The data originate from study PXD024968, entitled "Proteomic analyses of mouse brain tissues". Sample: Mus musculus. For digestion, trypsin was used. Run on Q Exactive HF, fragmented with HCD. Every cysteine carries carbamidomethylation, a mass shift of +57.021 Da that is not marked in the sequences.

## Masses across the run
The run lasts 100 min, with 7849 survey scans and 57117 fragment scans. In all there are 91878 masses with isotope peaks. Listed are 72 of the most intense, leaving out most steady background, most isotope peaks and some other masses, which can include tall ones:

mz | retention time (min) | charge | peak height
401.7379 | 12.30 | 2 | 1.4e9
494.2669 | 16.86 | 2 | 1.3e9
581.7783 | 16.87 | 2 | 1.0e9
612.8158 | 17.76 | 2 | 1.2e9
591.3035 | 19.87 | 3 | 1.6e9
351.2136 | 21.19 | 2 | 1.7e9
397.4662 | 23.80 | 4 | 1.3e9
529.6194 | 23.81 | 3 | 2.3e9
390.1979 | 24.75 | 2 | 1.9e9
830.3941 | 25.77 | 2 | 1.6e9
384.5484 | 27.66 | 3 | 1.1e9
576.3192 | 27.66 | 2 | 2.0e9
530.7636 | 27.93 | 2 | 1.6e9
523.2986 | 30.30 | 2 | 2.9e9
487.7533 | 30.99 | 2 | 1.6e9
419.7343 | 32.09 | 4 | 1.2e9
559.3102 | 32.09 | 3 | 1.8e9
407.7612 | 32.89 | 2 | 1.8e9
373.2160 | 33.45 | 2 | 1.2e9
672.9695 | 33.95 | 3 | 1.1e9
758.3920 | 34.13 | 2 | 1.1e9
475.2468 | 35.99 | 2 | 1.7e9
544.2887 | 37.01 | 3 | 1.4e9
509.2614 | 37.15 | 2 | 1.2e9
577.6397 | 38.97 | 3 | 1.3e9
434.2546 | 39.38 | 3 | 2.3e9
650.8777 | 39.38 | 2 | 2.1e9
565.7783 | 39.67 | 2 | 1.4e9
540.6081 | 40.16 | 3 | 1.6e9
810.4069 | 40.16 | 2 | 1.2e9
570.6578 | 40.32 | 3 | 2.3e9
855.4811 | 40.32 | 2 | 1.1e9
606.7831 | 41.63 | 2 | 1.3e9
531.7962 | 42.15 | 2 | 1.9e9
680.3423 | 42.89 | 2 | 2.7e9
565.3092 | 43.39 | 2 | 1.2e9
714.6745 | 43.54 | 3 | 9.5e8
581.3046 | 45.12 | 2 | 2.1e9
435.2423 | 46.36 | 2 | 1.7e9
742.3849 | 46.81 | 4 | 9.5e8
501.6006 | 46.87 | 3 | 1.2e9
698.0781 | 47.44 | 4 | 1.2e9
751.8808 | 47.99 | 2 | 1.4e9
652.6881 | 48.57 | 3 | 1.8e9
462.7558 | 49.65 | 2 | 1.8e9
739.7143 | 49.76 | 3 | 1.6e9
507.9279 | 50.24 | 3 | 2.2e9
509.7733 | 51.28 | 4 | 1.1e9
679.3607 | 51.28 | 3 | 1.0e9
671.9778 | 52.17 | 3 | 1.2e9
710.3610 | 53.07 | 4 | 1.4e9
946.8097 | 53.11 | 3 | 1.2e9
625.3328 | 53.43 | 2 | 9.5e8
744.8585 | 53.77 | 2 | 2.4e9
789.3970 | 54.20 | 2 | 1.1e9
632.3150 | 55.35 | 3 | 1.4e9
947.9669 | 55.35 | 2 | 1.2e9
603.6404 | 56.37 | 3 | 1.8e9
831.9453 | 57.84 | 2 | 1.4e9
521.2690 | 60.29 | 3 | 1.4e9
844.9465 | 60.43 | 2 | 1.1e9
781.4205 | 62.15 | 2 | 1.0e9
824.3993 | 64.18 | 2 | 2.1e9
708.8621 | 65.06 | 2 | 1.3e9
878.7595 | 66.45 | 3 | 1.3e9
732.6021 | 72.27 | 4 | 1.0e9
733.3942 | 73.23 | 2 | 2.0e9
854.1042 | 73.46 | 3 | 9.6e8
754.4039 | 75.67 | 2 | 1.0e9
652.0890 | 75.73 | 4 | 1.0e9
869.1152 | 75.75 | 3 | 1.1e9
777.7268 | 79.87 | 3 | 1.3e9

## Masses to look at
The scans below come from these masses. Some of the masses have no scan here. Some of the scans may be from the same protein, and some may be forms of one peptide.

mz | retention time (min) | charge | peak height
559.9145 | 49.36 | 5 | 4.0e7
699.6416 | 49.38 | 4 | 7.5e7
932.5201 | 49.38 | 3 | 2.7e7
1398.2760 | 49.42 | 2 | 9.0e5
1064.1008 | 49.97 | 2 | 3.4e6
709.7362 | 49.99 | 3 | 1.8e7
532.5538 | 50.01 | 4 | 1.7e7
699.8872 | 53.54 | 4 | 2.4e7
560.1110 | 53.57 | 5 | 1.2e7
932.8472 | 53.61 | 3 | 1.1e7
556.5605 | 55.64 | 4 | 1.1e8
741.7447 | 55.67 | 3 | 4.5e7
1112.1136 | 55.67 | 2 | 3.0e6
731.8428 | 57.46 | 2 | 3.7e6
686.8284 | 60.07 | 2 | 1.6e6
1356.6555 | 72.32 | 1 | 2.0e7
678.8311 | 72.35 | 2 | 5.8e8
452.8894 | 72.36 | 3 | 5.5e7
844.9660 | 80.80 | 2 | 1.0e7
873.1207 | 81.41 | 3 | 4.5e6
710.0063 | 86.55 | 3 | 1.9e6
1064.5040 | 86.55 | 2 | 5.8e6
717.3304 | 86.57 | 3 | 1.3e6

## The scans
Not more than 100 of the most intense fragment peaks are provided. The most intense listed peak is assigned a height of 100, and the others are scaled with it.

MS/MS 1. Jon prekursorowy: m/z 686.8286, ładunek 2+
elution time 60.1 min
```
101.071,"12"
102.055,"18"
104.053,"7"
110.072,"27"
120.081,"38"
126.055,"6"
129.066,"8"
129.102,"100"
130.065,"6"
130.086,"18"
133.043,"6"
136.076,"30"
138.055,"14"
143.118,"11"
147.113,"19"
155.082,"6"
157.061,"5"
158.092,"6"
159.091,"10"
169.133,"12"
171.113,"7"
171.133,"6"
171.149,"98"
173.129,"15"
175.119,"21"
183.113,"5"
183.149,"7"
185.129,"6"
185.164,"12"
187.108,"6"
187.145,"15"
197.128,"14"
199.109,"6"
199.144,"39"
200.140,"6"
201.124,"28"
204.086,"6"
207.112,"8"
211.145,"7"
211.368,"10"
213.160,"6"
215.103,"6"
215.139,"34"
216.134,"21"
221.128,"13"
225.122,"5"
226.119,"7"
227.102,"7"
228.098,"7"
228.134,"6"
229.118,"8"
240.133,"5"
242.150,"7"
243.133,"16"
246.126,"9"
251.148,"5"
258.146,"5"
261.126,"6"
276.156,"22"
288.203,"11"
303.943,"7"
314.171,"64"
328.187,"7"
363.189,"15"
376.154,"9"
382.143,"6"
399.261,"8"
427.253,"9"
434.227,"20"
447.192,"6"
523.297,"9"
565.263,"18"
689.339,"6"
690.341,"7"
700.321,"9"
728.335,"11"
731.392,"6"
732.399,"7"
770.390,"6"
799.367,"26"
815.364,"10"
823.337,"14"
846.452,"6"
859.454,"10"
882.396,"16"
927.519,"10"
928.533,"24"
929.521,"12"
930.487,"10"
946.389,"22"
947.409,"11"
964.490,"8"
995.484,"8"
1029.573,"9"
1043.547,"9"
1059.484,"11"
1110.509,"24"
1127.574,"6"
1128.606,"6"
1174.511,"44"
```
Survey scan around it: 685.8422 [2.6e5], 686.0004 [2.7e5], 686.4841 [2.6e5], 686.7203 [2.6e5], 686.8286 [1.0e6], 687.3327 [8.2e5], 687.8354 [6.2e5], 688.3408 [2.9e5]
Putative peptide: VVDLM(ox)AYMASKE, confident, 99%
Protein: Glyceraldehyde-3-phosphate dehydrogenase (Gapdh, P16858)
Peaks accounted for: 102.055 (imm E), 104.053 (imm M), 136.076 (imm Y), 171.149 (a2), 199.144 (b2), 258.146 (y2-18), 276.156 (y2), 314.171 (b3), 328.187 (internal-VDL), 363.189 (y3), 376.154 (internal-DLM(ox)), 382.143 (internal-M(ox)AY), 399.261 (a4), 427.253 (b4), 434.227 (y4), 447.192 (internal-DLM(ox)A), 565.263 (y5), 728.335 (y6), 799.367 (y7), 946.389 (y8), 995.484 (y9-64), 1059.484 (y9), 1110.509 (y10-64), 1174.511 (y10)

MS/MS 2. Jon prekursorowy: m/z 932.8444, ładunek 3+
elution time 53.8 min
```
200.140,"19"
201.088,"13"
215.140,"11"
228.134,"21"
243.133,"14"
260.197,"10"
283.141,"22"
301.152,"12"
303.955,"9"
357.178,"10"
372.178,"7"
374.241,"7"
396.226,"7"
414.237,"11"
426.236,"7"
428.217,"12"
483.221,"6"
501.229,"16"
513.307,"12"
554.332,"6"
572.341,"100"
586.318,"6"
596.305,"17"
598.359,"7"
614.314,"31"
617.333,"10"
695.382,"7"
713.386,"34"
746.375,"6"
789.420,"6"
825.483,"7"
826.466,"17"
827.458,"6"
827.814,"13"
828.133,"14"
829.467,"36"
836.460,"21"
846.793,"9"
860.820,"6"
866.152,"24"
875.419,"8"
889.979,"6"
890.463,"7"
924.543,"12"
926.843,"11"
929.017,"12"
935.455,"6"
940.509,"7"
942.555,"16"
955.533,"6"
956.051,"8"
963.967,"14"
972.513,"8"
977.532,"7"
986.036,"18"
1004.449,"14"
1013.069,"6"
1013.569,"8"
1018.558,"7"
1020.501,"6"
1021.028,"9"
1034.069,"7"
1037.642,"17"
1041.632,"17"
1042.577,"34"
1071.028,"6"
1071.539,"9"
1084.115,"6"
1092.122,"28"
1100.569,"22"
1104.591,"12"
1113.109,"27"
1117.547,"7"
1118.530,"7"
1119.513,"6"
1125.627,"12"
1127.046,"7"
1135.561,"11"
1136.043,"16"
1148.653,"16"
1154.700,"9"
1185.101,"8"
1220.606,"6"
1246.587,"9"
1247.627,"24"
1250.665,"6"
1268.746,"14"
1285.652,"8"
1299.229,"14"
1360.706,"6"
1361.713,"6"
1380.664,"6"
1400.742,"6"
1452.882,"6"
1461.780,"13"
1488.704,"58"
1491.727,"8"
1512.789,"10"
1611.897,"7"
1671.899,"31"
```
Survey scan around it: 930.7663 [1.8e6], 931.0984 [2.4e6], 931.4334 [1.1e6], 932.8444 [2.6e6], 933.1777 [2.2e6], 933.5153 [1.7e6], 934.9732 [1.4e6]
Putative peptide: AEN(deam)GKLVINGKPITIFQERDPTNIK, probable, 95%
Protein: Glyceraldehyde-3-phosphate dehydrogenase (Gapdh, P16858)
Peaks accounted for: 200.140 (internal-IN-28), 201.088 (b2), 215.140 (internal-IT), 228.134 (internal-IN), 260.197 (y2), 301.152 (internal-N(deam)GK), 374.241 (y3), 414.237 (internal-N(deam)GKL), 426.236 (internal-PTNI), 483.221 (b5-18), 501.229 (b5), 554.332 (y5-18), 572.341 (y5), 586.318 (a6), 596.305 (b6-18), 614.314 (b6), 695.382 (b7-18), 713.386 (b7), 826.466 (b8), 827.458 (y14-18^2), 827.814 (y22^3), 836.460 (y14^2), 866.152 (y23^3), 926.843 (precursor-18^3), 929.017 (y16^2), 940.509 (b9), 972.513 (y8), 977.532 (b18^2), 986.036 (y17^2), 1034.069 (y18-17^2), 1042.577 (y18^2), 1092.122 (y19^2), 1100.569 (y9), 1104.591 (b20-17^2), 1113.109 (b20^2), 1125.627 (b11), 1148.653 (y20^2), 1247.627 (y10), 1360.706 (y11), 1361.713 (y11 iso1), 1461.780 (y12), 1671.899 (y14)

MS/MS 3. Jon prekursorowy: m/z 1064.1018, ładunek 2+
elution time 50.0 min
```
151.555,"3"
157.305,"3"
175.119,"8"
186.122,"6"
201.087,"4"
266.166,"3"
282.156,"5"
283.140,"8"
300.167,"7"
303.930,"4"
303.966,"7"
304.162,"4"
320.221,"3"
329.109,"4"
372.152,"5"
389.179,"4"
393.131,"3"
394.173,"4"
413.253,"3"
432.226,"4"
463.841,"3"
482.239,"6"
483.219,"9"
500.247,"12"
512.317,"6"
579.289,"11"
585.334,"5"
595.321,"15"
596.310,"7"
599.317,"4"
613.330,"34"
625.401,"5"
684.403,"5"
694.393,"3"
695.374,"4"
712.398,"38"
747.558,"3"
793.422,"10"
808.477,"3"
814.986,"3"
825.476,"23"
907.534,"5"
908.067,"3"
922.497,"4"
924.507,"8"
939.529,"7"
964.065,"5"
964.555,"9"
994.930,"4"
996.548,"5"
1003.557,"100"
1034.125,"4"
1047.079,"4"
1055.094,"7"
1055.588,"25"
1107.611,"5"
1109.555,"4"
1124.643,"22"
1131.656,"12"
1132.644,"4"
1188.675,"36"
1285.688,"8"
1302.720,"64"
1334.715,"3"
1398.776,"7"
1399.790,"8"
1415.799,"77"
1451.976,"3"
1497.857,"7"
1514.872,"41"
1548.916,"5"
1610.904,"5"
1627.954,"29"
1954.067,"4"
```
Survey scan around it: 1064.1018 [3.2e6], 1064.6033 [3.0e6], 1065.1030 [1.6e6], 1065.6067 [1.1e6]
Putative peptide: AENGKLVINGKPITIFQER, confident, 99%
Protein: Glyceraldehyde-3-phosphate dehydrogenase (Gapdh, P16858)
Peaks accounted for: 175.119 (y1), 186.122 (internal-GK), 201.087 (b2), 300.167 (internal-NGK), 304.162 (y2), 372.152 (b4), 413.253 (internal-NGKL), 482.239 (b5-18), 483.219 (b5-17), 500.247 (b5), 579.289 (y4), 585.334 (a6), 595.321 (b6-18), 596.310 (b6-17), 613.330 (b6), 684.403 (a7), 694.393 (b7-18), 695.374 (b7-17), 712.398 (b7), 793.422 (y6), 825.476 (b8), 922.497 (b9-17), 939.529 (b9), 964.065 (y17^2), 996.548 (b10), 1003.557 (y8), 1055.094 (precursor-18^2), 1055.588 (precursor-17^2), 1107.611 (b11-17), 1124.643 (b11), 1131.656 (y9), 1188.675 (y10), 1285.688 (y11-17), 1302.720 (y11), 1398.776 (y12-17), 1399.790 (y12-17 iso1), 1415.799 (y12), 1497.857 (y13-17), 1514.872 (y13), 1548.916 (b15), 1627.954 (y14)

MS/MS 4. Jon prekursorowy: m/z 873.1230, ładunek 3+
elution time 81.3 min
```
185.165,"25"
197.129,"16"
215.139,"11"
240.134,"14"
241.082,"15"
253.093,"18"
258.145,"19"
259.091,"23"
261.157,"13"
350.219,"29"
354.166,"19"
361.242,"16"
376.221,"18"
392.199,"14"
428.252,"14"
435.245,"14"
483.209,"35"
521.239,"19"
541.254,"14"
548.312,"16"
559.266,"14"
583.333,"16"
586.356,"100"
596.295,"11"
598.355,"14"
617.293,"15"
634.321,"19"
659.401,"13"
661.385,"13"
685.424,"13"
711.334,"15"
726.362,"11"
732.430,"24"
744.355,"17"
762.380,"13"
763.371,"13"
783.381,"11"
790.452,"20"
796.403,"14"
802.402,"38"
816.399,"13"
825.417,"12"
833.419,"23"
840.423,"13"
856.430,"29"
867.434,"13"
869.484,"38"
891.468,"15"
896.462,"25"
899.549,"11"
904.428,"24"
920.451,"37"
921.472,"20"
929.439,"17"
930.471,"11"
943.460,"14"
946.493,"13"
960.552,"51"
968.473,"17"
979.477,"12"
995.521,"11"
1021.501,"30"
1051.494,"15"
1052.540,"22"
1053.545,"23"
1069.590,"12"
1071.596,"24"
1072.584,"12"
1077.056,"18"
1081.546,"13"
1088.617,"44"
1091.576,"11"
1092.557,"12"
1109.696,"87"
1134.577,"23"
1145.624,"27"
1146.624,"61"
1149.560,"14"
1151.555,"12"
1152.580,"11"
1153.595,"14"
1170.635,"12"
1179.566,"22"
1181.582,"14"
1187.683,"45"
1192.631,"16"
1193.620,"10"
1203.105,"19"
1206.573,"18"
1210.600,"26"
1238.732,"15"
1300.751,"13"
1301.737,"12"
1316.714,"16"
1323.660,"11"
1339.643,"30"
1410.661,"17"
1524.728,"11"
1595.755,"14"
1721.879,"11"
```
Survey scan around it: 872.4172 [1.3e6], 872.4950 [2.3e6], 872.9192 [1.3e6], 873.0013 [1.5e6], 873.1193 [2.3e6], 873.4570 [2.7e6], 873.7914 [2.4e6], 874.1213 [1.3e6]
Putative peptide: none found

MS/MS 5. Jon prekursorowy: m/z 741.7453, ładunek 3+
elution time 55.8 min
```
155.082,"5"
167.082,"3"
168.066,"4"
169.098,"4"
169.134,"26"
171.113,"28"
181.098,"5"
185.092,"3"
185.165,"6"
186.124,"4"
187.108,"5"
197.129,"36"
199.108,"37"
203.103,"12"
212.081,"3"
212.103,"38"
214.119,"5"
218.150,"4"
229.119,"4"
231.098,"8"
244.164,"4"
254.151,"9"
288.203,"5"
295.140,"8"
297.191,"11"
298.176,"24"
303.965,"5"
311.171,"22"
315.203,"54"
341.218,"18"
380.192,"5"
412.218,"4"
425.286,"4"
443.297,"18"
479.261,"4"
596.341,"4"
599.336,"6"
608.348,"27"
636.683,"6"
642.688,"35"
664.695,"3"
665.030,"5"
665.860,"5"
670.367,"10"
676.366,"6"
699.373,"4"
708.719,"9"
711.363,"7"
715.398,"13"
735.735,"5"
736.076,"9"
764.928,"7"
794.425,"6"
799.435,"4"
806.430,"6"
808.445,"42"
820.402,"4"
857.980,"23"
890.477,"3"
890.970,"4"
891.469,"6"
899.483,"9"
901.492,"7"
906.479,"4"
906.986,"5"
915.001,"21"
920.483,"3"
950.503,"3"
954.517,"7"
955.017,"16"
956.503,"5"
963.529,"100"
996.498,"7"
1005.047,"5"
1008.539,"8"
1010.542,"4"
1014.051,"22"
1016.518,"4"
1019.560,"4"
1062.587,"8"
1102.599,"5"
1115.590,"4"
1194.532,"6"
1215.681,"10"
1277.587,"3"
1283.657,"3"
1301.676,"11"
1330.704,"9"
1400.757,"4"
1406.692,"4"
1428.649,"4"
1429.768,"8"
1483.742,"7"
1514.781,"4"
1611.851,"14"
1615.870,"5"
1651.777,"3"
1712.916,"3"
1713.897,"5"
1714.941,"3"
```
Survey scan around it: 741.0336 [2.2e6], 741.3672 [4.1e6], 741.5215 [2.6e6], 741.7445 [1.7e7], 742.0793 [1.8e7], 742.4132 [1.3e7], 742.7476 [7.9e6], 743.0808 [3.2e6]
Putative peptide: VPTPNVSVVDLTCRLEKPAK, confident, 99%
Protein: Glyceraldehyde-3-phosphate dehydrogenase (Gapdh, P16858)
Peaks accounted for: 169.098 (internal-PA), 169.134 (a2), 171.113 (internal-PT-28), 181.098 (internal-PT-18), 186.124 (internal-NV-28), 187.108 (internal-VS), 197.129 (b2), 199.108 (internal-PT), 212.103 (internal-PN), 214.119 (internal-NV), 218.150 (y2), 229.119 (internal-DL), 297.191 (y3-18), 298.176 (b3), 311.171 (internal-PNV), 315.203 (y3), 412.218 (internal-TPNV), 425.286 (y4-18), 443.297 (y4), 596.341 (internal-PNVSVV), 599.336 (y10-18^2), 608.348 (b6), 642.688 (y17^3), 665.860 (y11^2), 676.366 (y18^3), 708.719 (y19^3), 715.398 (y12^2), 735.735 (precursor-18^3), 736.076 (precursor-17^3), 764.928 (y13^2), 799.435 (y14-18^2), 808.445 (y14^2), 857.980 (y15^2), 890.970 (b16^2), 891.469 (b16^2 iso1), 906.479 (y16-17^2), 906.986 (y16-17^2 iso1), 915.001 (y16^2), 954.517 (y17-18^2), 955.017 (b17^2), 963.529 (y17^2), 1005.047 (y18-18^2), 1008.539 (b10), 1014.051 (y18^2), 1062.587 (y19^2), 1102.599 (y9), 1215.681 (y10), 1330.704 (y11), 1429.768 (y12), 1615.870 (y14), 1714.941 (y15)

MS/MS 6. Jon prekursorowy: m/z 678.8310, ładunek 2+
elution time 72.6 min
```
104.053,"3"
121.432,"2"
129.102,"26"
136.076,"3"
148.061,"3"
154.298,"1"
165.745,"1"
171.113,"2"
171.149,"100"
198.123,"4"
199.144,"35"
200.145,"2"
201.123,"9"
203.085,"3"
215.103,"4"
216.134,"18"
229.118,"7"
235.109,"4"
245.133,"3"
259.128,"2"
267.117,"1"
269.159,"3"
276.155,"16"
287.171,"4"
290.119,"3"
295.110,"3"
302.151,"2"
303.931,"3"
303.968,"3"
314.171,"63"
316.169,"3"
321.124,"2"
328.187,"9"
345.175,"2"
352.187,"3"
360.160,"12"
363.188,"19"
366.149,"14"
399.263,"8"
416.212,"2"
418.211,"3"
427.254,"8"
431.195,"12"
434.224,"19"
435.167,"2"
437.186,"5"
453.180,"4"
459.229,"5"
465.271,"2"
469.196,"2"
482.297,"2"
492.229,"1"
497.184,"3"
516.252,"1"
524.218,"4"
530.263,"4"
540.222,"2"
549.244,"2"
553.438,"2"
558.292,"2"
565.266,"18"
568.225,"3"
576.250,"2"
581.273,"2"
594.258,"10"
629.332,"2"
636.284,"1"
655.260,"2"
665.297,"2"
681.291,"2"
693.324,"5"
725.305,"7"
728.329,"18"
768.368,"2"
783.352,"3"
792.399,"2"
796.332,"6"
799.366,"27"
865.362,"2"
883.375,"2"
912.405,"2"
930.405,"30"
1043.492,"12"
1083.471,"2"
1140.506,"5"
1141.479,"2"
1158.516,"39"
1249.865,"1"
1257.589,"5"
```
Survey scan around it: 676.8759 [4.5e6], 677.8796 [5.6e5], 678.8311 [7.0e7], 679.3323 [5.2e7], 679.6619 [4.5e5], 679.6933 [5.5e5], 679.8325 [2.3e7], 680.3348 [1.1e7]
Against scan 1, the neutral mass is about 16.00 Da lighter. Recurring here: that scan's b3, b4, y2, y3, y4, y5, y6 and y7. Moved by the same mass: that scan's y8 to 930.405, y9 to 1043.492, y10 to 1158.516.
Putative peptide: VVDLMAYMASKE, confident, 99%
Protein: Glyceraldehyde-3-phosphate dehydrogenase (Gapdh, P16858)
Peaks accounted for: 104.053 (imm M), 136.076 (imm Y), 148.061 (y1), 171.149 (a2), 198.123 (internal-SK-18), 199.144 (b2), 200.145 (b2 iso1), 201.123 (internal-DL-28), 203.085 (internal-MA), 215.103 (internal-VD), 216.134 (internal-SK), 229.118 (internal-DL), 235.109 (internal-AY), 245.133 (internal-LM), 259.128 (y2-17), 267.117 (internal-YM-28), 269.159 (internal-ASK-18), 276.155 (y2), 287.171 (internal-ASK), 290.119 (internal-MAS), 295.110 (internal-YM), 314.171 (b3), 316.169 (internal-LMA), 328.187 (internal-VDL), 345.175 (y3-18), 360.160 (internal-DLM), 363.188 (y3), 366.149 (internal-MAY), 399.263 (a4), 416.212 (y4-18), 418.211 (internal-MASK), 427.254 (b4), 431.195 (internal-DLMA), 434.224 (y4), 437.186 (internal-AYMA), 453.180 (internal-YMAS), 459.229 (internal-VDLM), 558.292 (b5), 565.266 (y5), 629.332 (b6), 728.329 (y6), 792.399 (b7), 799.366 (y7), 930.405 (y8), 1043.492 (y9), 1140.506 (y10-18), 1158.516 (y10), 1257.589 (y11)

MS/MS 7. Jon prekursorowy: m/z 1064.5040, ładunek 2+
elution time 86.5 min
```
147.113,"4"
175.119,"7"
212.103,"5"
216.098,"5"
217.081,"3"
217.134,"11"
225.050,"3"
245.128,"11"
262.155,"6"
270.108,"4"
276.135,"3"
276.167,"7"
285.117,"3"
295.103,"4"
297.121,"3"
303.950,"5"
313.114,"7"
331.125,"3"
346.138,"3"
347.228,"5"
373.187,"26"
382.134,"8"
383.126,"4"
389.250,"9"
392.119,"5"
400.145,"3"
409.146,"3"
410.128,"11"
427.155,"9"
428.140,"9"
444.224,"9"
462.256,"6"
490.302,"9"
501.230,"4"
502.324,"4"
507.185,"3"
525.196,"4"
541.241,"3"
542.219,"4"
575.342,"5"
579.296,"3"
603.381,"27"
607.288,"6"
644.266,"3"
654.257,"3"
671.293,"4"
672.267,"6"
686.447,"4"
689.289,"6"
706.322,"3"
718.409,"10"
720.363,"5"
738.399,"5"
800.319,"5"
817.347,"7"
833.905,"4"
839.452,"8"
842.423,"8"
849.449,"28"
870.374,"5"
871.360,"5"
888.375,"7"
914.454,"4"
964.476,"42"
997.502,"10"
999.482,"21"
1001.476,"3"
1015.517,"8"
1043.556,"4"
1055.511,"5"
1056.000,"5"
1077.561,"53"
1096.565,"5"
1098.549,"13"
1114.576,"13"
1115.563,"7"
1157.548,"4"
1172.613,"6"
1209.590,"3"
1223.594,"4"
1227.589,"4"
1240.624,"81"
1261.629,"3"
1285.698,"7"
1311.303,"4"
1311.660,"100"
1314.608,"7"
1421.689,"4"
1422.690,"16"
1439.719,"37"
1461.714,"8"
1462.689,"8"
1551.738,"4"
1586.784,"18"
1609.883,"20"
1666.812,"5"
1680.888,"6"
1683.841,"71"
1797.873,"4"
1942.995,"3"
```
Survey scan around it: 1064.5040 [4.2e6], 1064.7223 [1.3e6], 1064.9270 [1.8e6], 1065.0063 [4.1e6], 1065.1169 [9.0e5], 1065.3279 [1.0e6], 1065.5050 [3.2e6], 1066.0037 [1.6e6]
Putative peptide: GDGTNPFQAYLDMDLTLTR, confident, 99%
Protein: Reticulon-2 (Rtn2, O70622)
Peaks accounted for: 175.119 (y1), 212.103 (internal-NP), 216.098 (internal-TN), 217.134 (internal-PF-28), 245.128 (internal-PF), 276.135 (internal-FQ), 276.167 (y2), 313.114 (b4-18), 331.125 (b4), 373.187 (internal-PFQ), 389.250 (y3), 427.155 (b5-18), 428.140 (b5-17), 444.224 (internal-PFQA), 490.302 (y4), 525.196 (b6-17), 542.219 (b6), 603.381 (y5), 607.288 (internal-PFQAY), 672.267 (b7-17), 689.289 (b7), 718.409 (y6), 720.363 (y12^2), 800.319 (b8-17), 817.347 (b8), 833.905 (y14-17^2), 842.423 (y14^2), 849.449 (y7), 870.374 (b9-18), 871.360 (b9-17), 888.375 (b9), 964.476 (y8), 1056.000 (precursor-17^2), 1077.561 (y9), 1223.594 (y10-17), 1240.624 (y10), 1311.660 (y11), 1422.690 (y12-17), 1439.719 (y12), 1586.784 (y13), 1666.812 (y14-17), 1683.841 (y14), 1797.873 (y15)

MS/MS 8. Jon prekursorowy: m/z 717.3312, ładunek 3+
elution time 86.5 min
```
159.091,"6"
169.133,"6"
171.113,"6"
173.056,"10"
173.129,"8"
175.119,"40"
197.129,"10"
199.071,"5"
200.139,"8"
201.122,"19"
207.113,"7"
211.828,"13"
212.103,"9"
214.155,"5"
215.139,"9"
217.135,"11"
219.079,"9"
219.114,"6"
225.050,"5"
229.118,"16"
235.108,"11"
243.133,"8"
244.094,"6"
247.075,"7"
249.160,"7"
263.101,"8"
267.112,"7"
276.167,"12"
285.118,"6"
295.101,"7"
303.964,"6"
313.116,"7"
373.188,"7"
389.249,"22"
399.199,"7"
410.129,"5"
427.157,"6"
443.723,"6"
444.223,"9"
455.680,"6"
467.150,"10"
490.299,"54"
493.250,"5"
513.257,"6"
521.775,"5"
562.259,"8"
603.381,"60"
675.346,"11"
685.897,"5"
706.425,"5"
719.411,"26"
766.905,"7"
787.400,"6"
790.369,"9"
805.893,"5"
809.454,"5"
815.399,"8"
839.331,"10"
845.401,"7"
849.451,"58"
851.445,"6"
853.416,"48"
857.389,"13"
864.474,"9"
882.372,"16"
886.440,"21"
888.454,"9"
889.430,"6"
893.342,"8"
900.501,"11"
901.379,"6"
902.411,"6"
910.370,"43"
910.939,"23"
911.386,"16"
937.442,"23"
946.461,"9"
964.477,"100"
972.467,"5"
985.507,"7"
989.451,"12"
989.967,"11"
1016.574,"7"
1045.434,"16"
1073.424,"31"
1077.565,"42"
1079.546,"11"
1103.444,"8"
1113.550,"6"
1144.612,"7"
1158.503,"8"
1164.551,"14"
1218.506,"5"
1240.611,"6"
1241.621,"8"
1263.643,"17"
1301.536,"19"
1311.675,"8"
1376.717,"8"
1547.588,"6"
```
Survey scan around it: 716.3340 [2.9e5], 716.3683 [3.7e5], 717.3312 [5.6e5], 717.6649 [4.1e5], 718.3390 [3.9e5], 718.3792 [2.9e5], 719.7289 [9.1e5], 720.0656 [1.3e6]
Relative to scan 7, this peptide measures about 21.98 Da heavier. Recurring here: that scan's y3, y4, y5, y7, y8, y9, y10 and y11. Moved by the same mass: that scan's b8 to 839.331, b9 to 910.370.
Putative peptide: GDGTNPFQAYLDMDLTLTR + a sodium ion in place of a proton (+21.982 Da) (site open), probable, 90%
Protein: Reticulon-2 (Rtn2, O70622)
Peaks accounted for: 175.119 (y1), 197.129 (internal-LT-18), 201.122 (internal-LD-28), 207.113 (internal-AY-28), 212.103 (internal-NP), 215.139 (internal-LT), 219.079 (internal-DM-28), 229.118 (internal-LD), 235.108 (internal-AY), 247.075 (internal-DM), 276.167 (y2), 373.188 (internal-PFQ), 389.249 (y3), 410.129 (internal-D(na)GTN), 444.223 (internal-PFQA), 467.150 (b5), 490.299 (y4), 603.381 (y5), 839.331 (b8), 849.451 (y7), 882.372 (a9), 893.342 (b9-17), 910.370 (b9), 946.461 (y8-18), 964.477 (y8), 1045.434 (a10), 1073.424 (b10), 1077.565 (y9), 1240.611 (y10), 1241.621 (y10 iso1), 1301.536 (b12), 1311.675 (y11), 1547.588 (b14)

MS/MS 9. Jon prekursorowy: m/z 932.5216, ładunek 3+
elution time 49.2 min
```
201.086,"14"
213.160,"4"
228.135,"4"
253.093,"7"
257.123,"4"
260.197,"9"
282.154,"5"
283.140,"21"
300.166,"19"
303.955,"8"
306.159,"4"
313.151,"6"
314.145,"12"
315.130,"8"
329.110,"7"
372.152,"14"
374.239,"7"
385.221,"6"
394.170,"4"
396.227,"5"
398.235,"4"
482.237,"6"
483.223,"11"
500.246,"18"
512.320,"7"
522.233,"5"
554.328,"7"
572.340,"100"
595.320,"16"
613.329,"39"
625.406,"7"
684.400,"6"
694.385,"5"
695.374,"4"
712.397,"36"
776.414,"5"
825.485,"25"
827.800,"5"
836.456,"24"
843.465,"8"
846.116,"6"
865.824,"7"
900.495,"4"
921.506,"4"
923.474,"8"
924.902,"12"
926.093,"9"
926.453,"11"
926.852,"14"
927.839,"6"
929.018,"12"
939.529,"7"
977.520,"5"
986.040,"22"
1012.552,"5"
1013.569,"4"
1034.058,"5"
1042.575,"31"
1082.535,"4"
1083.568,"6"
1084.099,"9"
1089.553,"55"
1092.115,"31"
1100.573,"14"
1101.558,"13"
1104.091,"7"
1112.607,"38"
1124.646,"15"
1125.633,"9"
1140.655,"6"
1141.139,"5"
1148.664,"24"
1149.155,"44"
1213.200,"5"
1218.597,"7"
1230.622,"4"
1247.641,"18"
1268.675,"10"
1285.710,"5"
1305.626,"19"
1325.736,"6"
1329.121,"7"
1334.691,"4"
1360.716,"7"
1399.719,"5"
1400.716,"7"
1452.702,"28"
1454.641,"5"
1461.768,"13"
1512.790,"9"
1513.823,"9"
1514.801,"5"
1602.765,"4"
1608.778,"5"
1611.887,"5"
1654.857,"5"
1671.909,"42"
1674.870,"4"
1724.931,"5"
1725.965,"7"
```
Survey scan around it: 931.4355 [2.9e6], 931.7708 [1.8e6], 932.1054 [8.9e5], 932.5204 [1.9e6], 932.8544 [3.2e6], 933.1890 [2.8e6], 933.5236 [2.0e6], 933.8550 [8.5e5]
Compared with scan 2, this peptide measures about 0.97 Da lighter. The peaks in common include scan 2's y12, y14, y14^2, y16^2, y17^2, y18^2, y19^2 and y20^2. Shifted by that mass, divided by the ion's charge: scan 2's b8 to 825.485, b9 to 939.529, b11 to 1124.646, b20^2 to 1112.607, y23^3 to 865.824.
Putative peptide: AENGKLVINGKPITIFQERDPTNIK, confident, 99%
Protein: Glyceraldehyde-3-phosphate dehydrogenase (Gapdh, P16858)
Peaks accounted for: 201.086 (b2), 213.160 (internal-LV), 228.135 (internal-IN), 260.197 (y2), 300.166 (internal-NGK), 313.151 (internal-PTN), 315.130 (b3), 372.152 (b4), 374.239 (y3), 482.237 (b5-18), 483.223 (b5-17), 500.246 (b5), 554.328 (y5-18), 572.340 (y5), 595.320 (b6-18), 613.329 (b6), 684.400 (a7), 694.385 (b7-18), 695.374 (b7-17), 712.397 (b7), 825.485 (b8), 836.456 (y14^2), 843.465 (y7), 865.824 (y23^3), 900.495 (y15^2), 921.506 (b9-18), 926.852 (precursor-17^3), 929.018 (y16^2), 939.529 (b9), 977.520 (y17-17^2), 986.040 (y17^2), 1034.058 (y18-17^2), 1042.575 (y18^2), 1092.115 (y19^2), 1100.573 (y9), 1104.091 (b20-17^2), 1112.607 (b20^2), 1124.646 (b11), 1148.664 (y20^2), 1230.622 (y10-17), 1247.641 (y10), 1268.675 (b23^2), 1360.716 (y11), 1461.768 (y12), 1671.909 (y14)
Looks chimeric with: NAAGVFSEPSESTGAITAR (2+), giving 257.123 (b3), 314.145 (b4), 1089.553 (y11), 1218.597 (y12), 1305.626 (y13), 1452.702 (y14), 1608.778 (y16)

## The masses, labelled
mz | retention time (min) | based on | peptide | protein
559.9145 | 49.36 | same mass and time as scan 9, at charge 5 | AENGKLVINGKPITIFQERDPTNIK | Gapdh
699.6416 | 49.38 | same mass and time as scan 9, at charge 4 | AENGKLVINGKPITIFQERDPTNIK | Gapdh
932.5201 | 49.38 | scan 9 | AENGKLVINGKPITIFQERDPTNIK | Gapdh
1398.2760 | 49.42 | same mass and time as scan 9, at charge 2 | AENGKLVINGKPITIFQERDPTNIK | Gapdh
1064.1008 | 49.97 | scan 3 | AENGKLVINGKPITIFQER | Gapdh
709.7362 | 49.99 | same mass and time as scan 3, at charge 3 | AENGKLVINGKPITIFQER | Gapdh
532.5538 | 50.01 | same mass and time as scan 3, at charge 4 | AENGKLVINGKPITIFQER | Gapdh
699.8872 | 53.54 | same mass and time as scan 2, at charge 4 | AEN(deam)GKLVINGKPITIFQERDPTNIK | Gapdh
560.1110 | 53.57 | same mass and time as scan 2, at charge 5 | AEN(deam)GKLVINGKPITIFQERDPTNIK | Gapdh
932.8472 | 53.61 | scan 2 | AEN(deam)GKLVINGKPITIFQERDPTNIK | Gapdh
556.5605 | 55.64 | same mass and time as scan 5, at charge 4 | VPTPNVSVVDLTCRLEKPAK | Gapdh
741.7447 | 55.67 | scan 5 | VPTPNVSVVDLTCRLEKPAK | Gapdh
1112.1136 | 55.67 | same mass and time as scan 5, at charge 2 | VPTPNVSVVDLTCRLEKPAK | Gapdh
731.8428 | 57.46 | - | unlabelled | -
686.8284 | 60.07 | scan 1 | VVDLM(ox)AYMASKE | Gapdh
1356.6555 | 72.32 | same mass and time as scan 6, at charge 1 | VVDLMAYMASKE | Gapdh
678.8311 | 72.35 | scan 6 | VVDLMAYMASKE | Gapdh
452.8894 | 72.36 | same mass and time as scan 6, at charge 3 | VVDLMAYMASKE | Gapdh
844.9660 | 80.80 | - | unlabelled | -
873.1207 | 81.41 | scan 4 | unlabelled | -
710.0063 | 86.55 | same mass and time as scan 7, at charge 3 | GDGTNPFQAYLDMDLTLTR | Rtn2
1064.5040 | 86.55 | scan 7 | GDGTNPFQAYLDMDLTLTR | Rtn2
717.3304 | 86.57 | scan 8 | GDGTNPFQAYLDMDLTLTR and a sodium ion in place of a proton (+21.982 Da), position not fixed by the fragments | Rtn2

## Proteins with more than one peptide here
- Scans 1, 2, 3, 5, 6 and 9: 4 peptides of Glyceraldehyde-3-phosphate dehydrogenase (Gapdh, P16858). These scans cover residues 60-84, 233-252 and 322-333 of its 333 residues.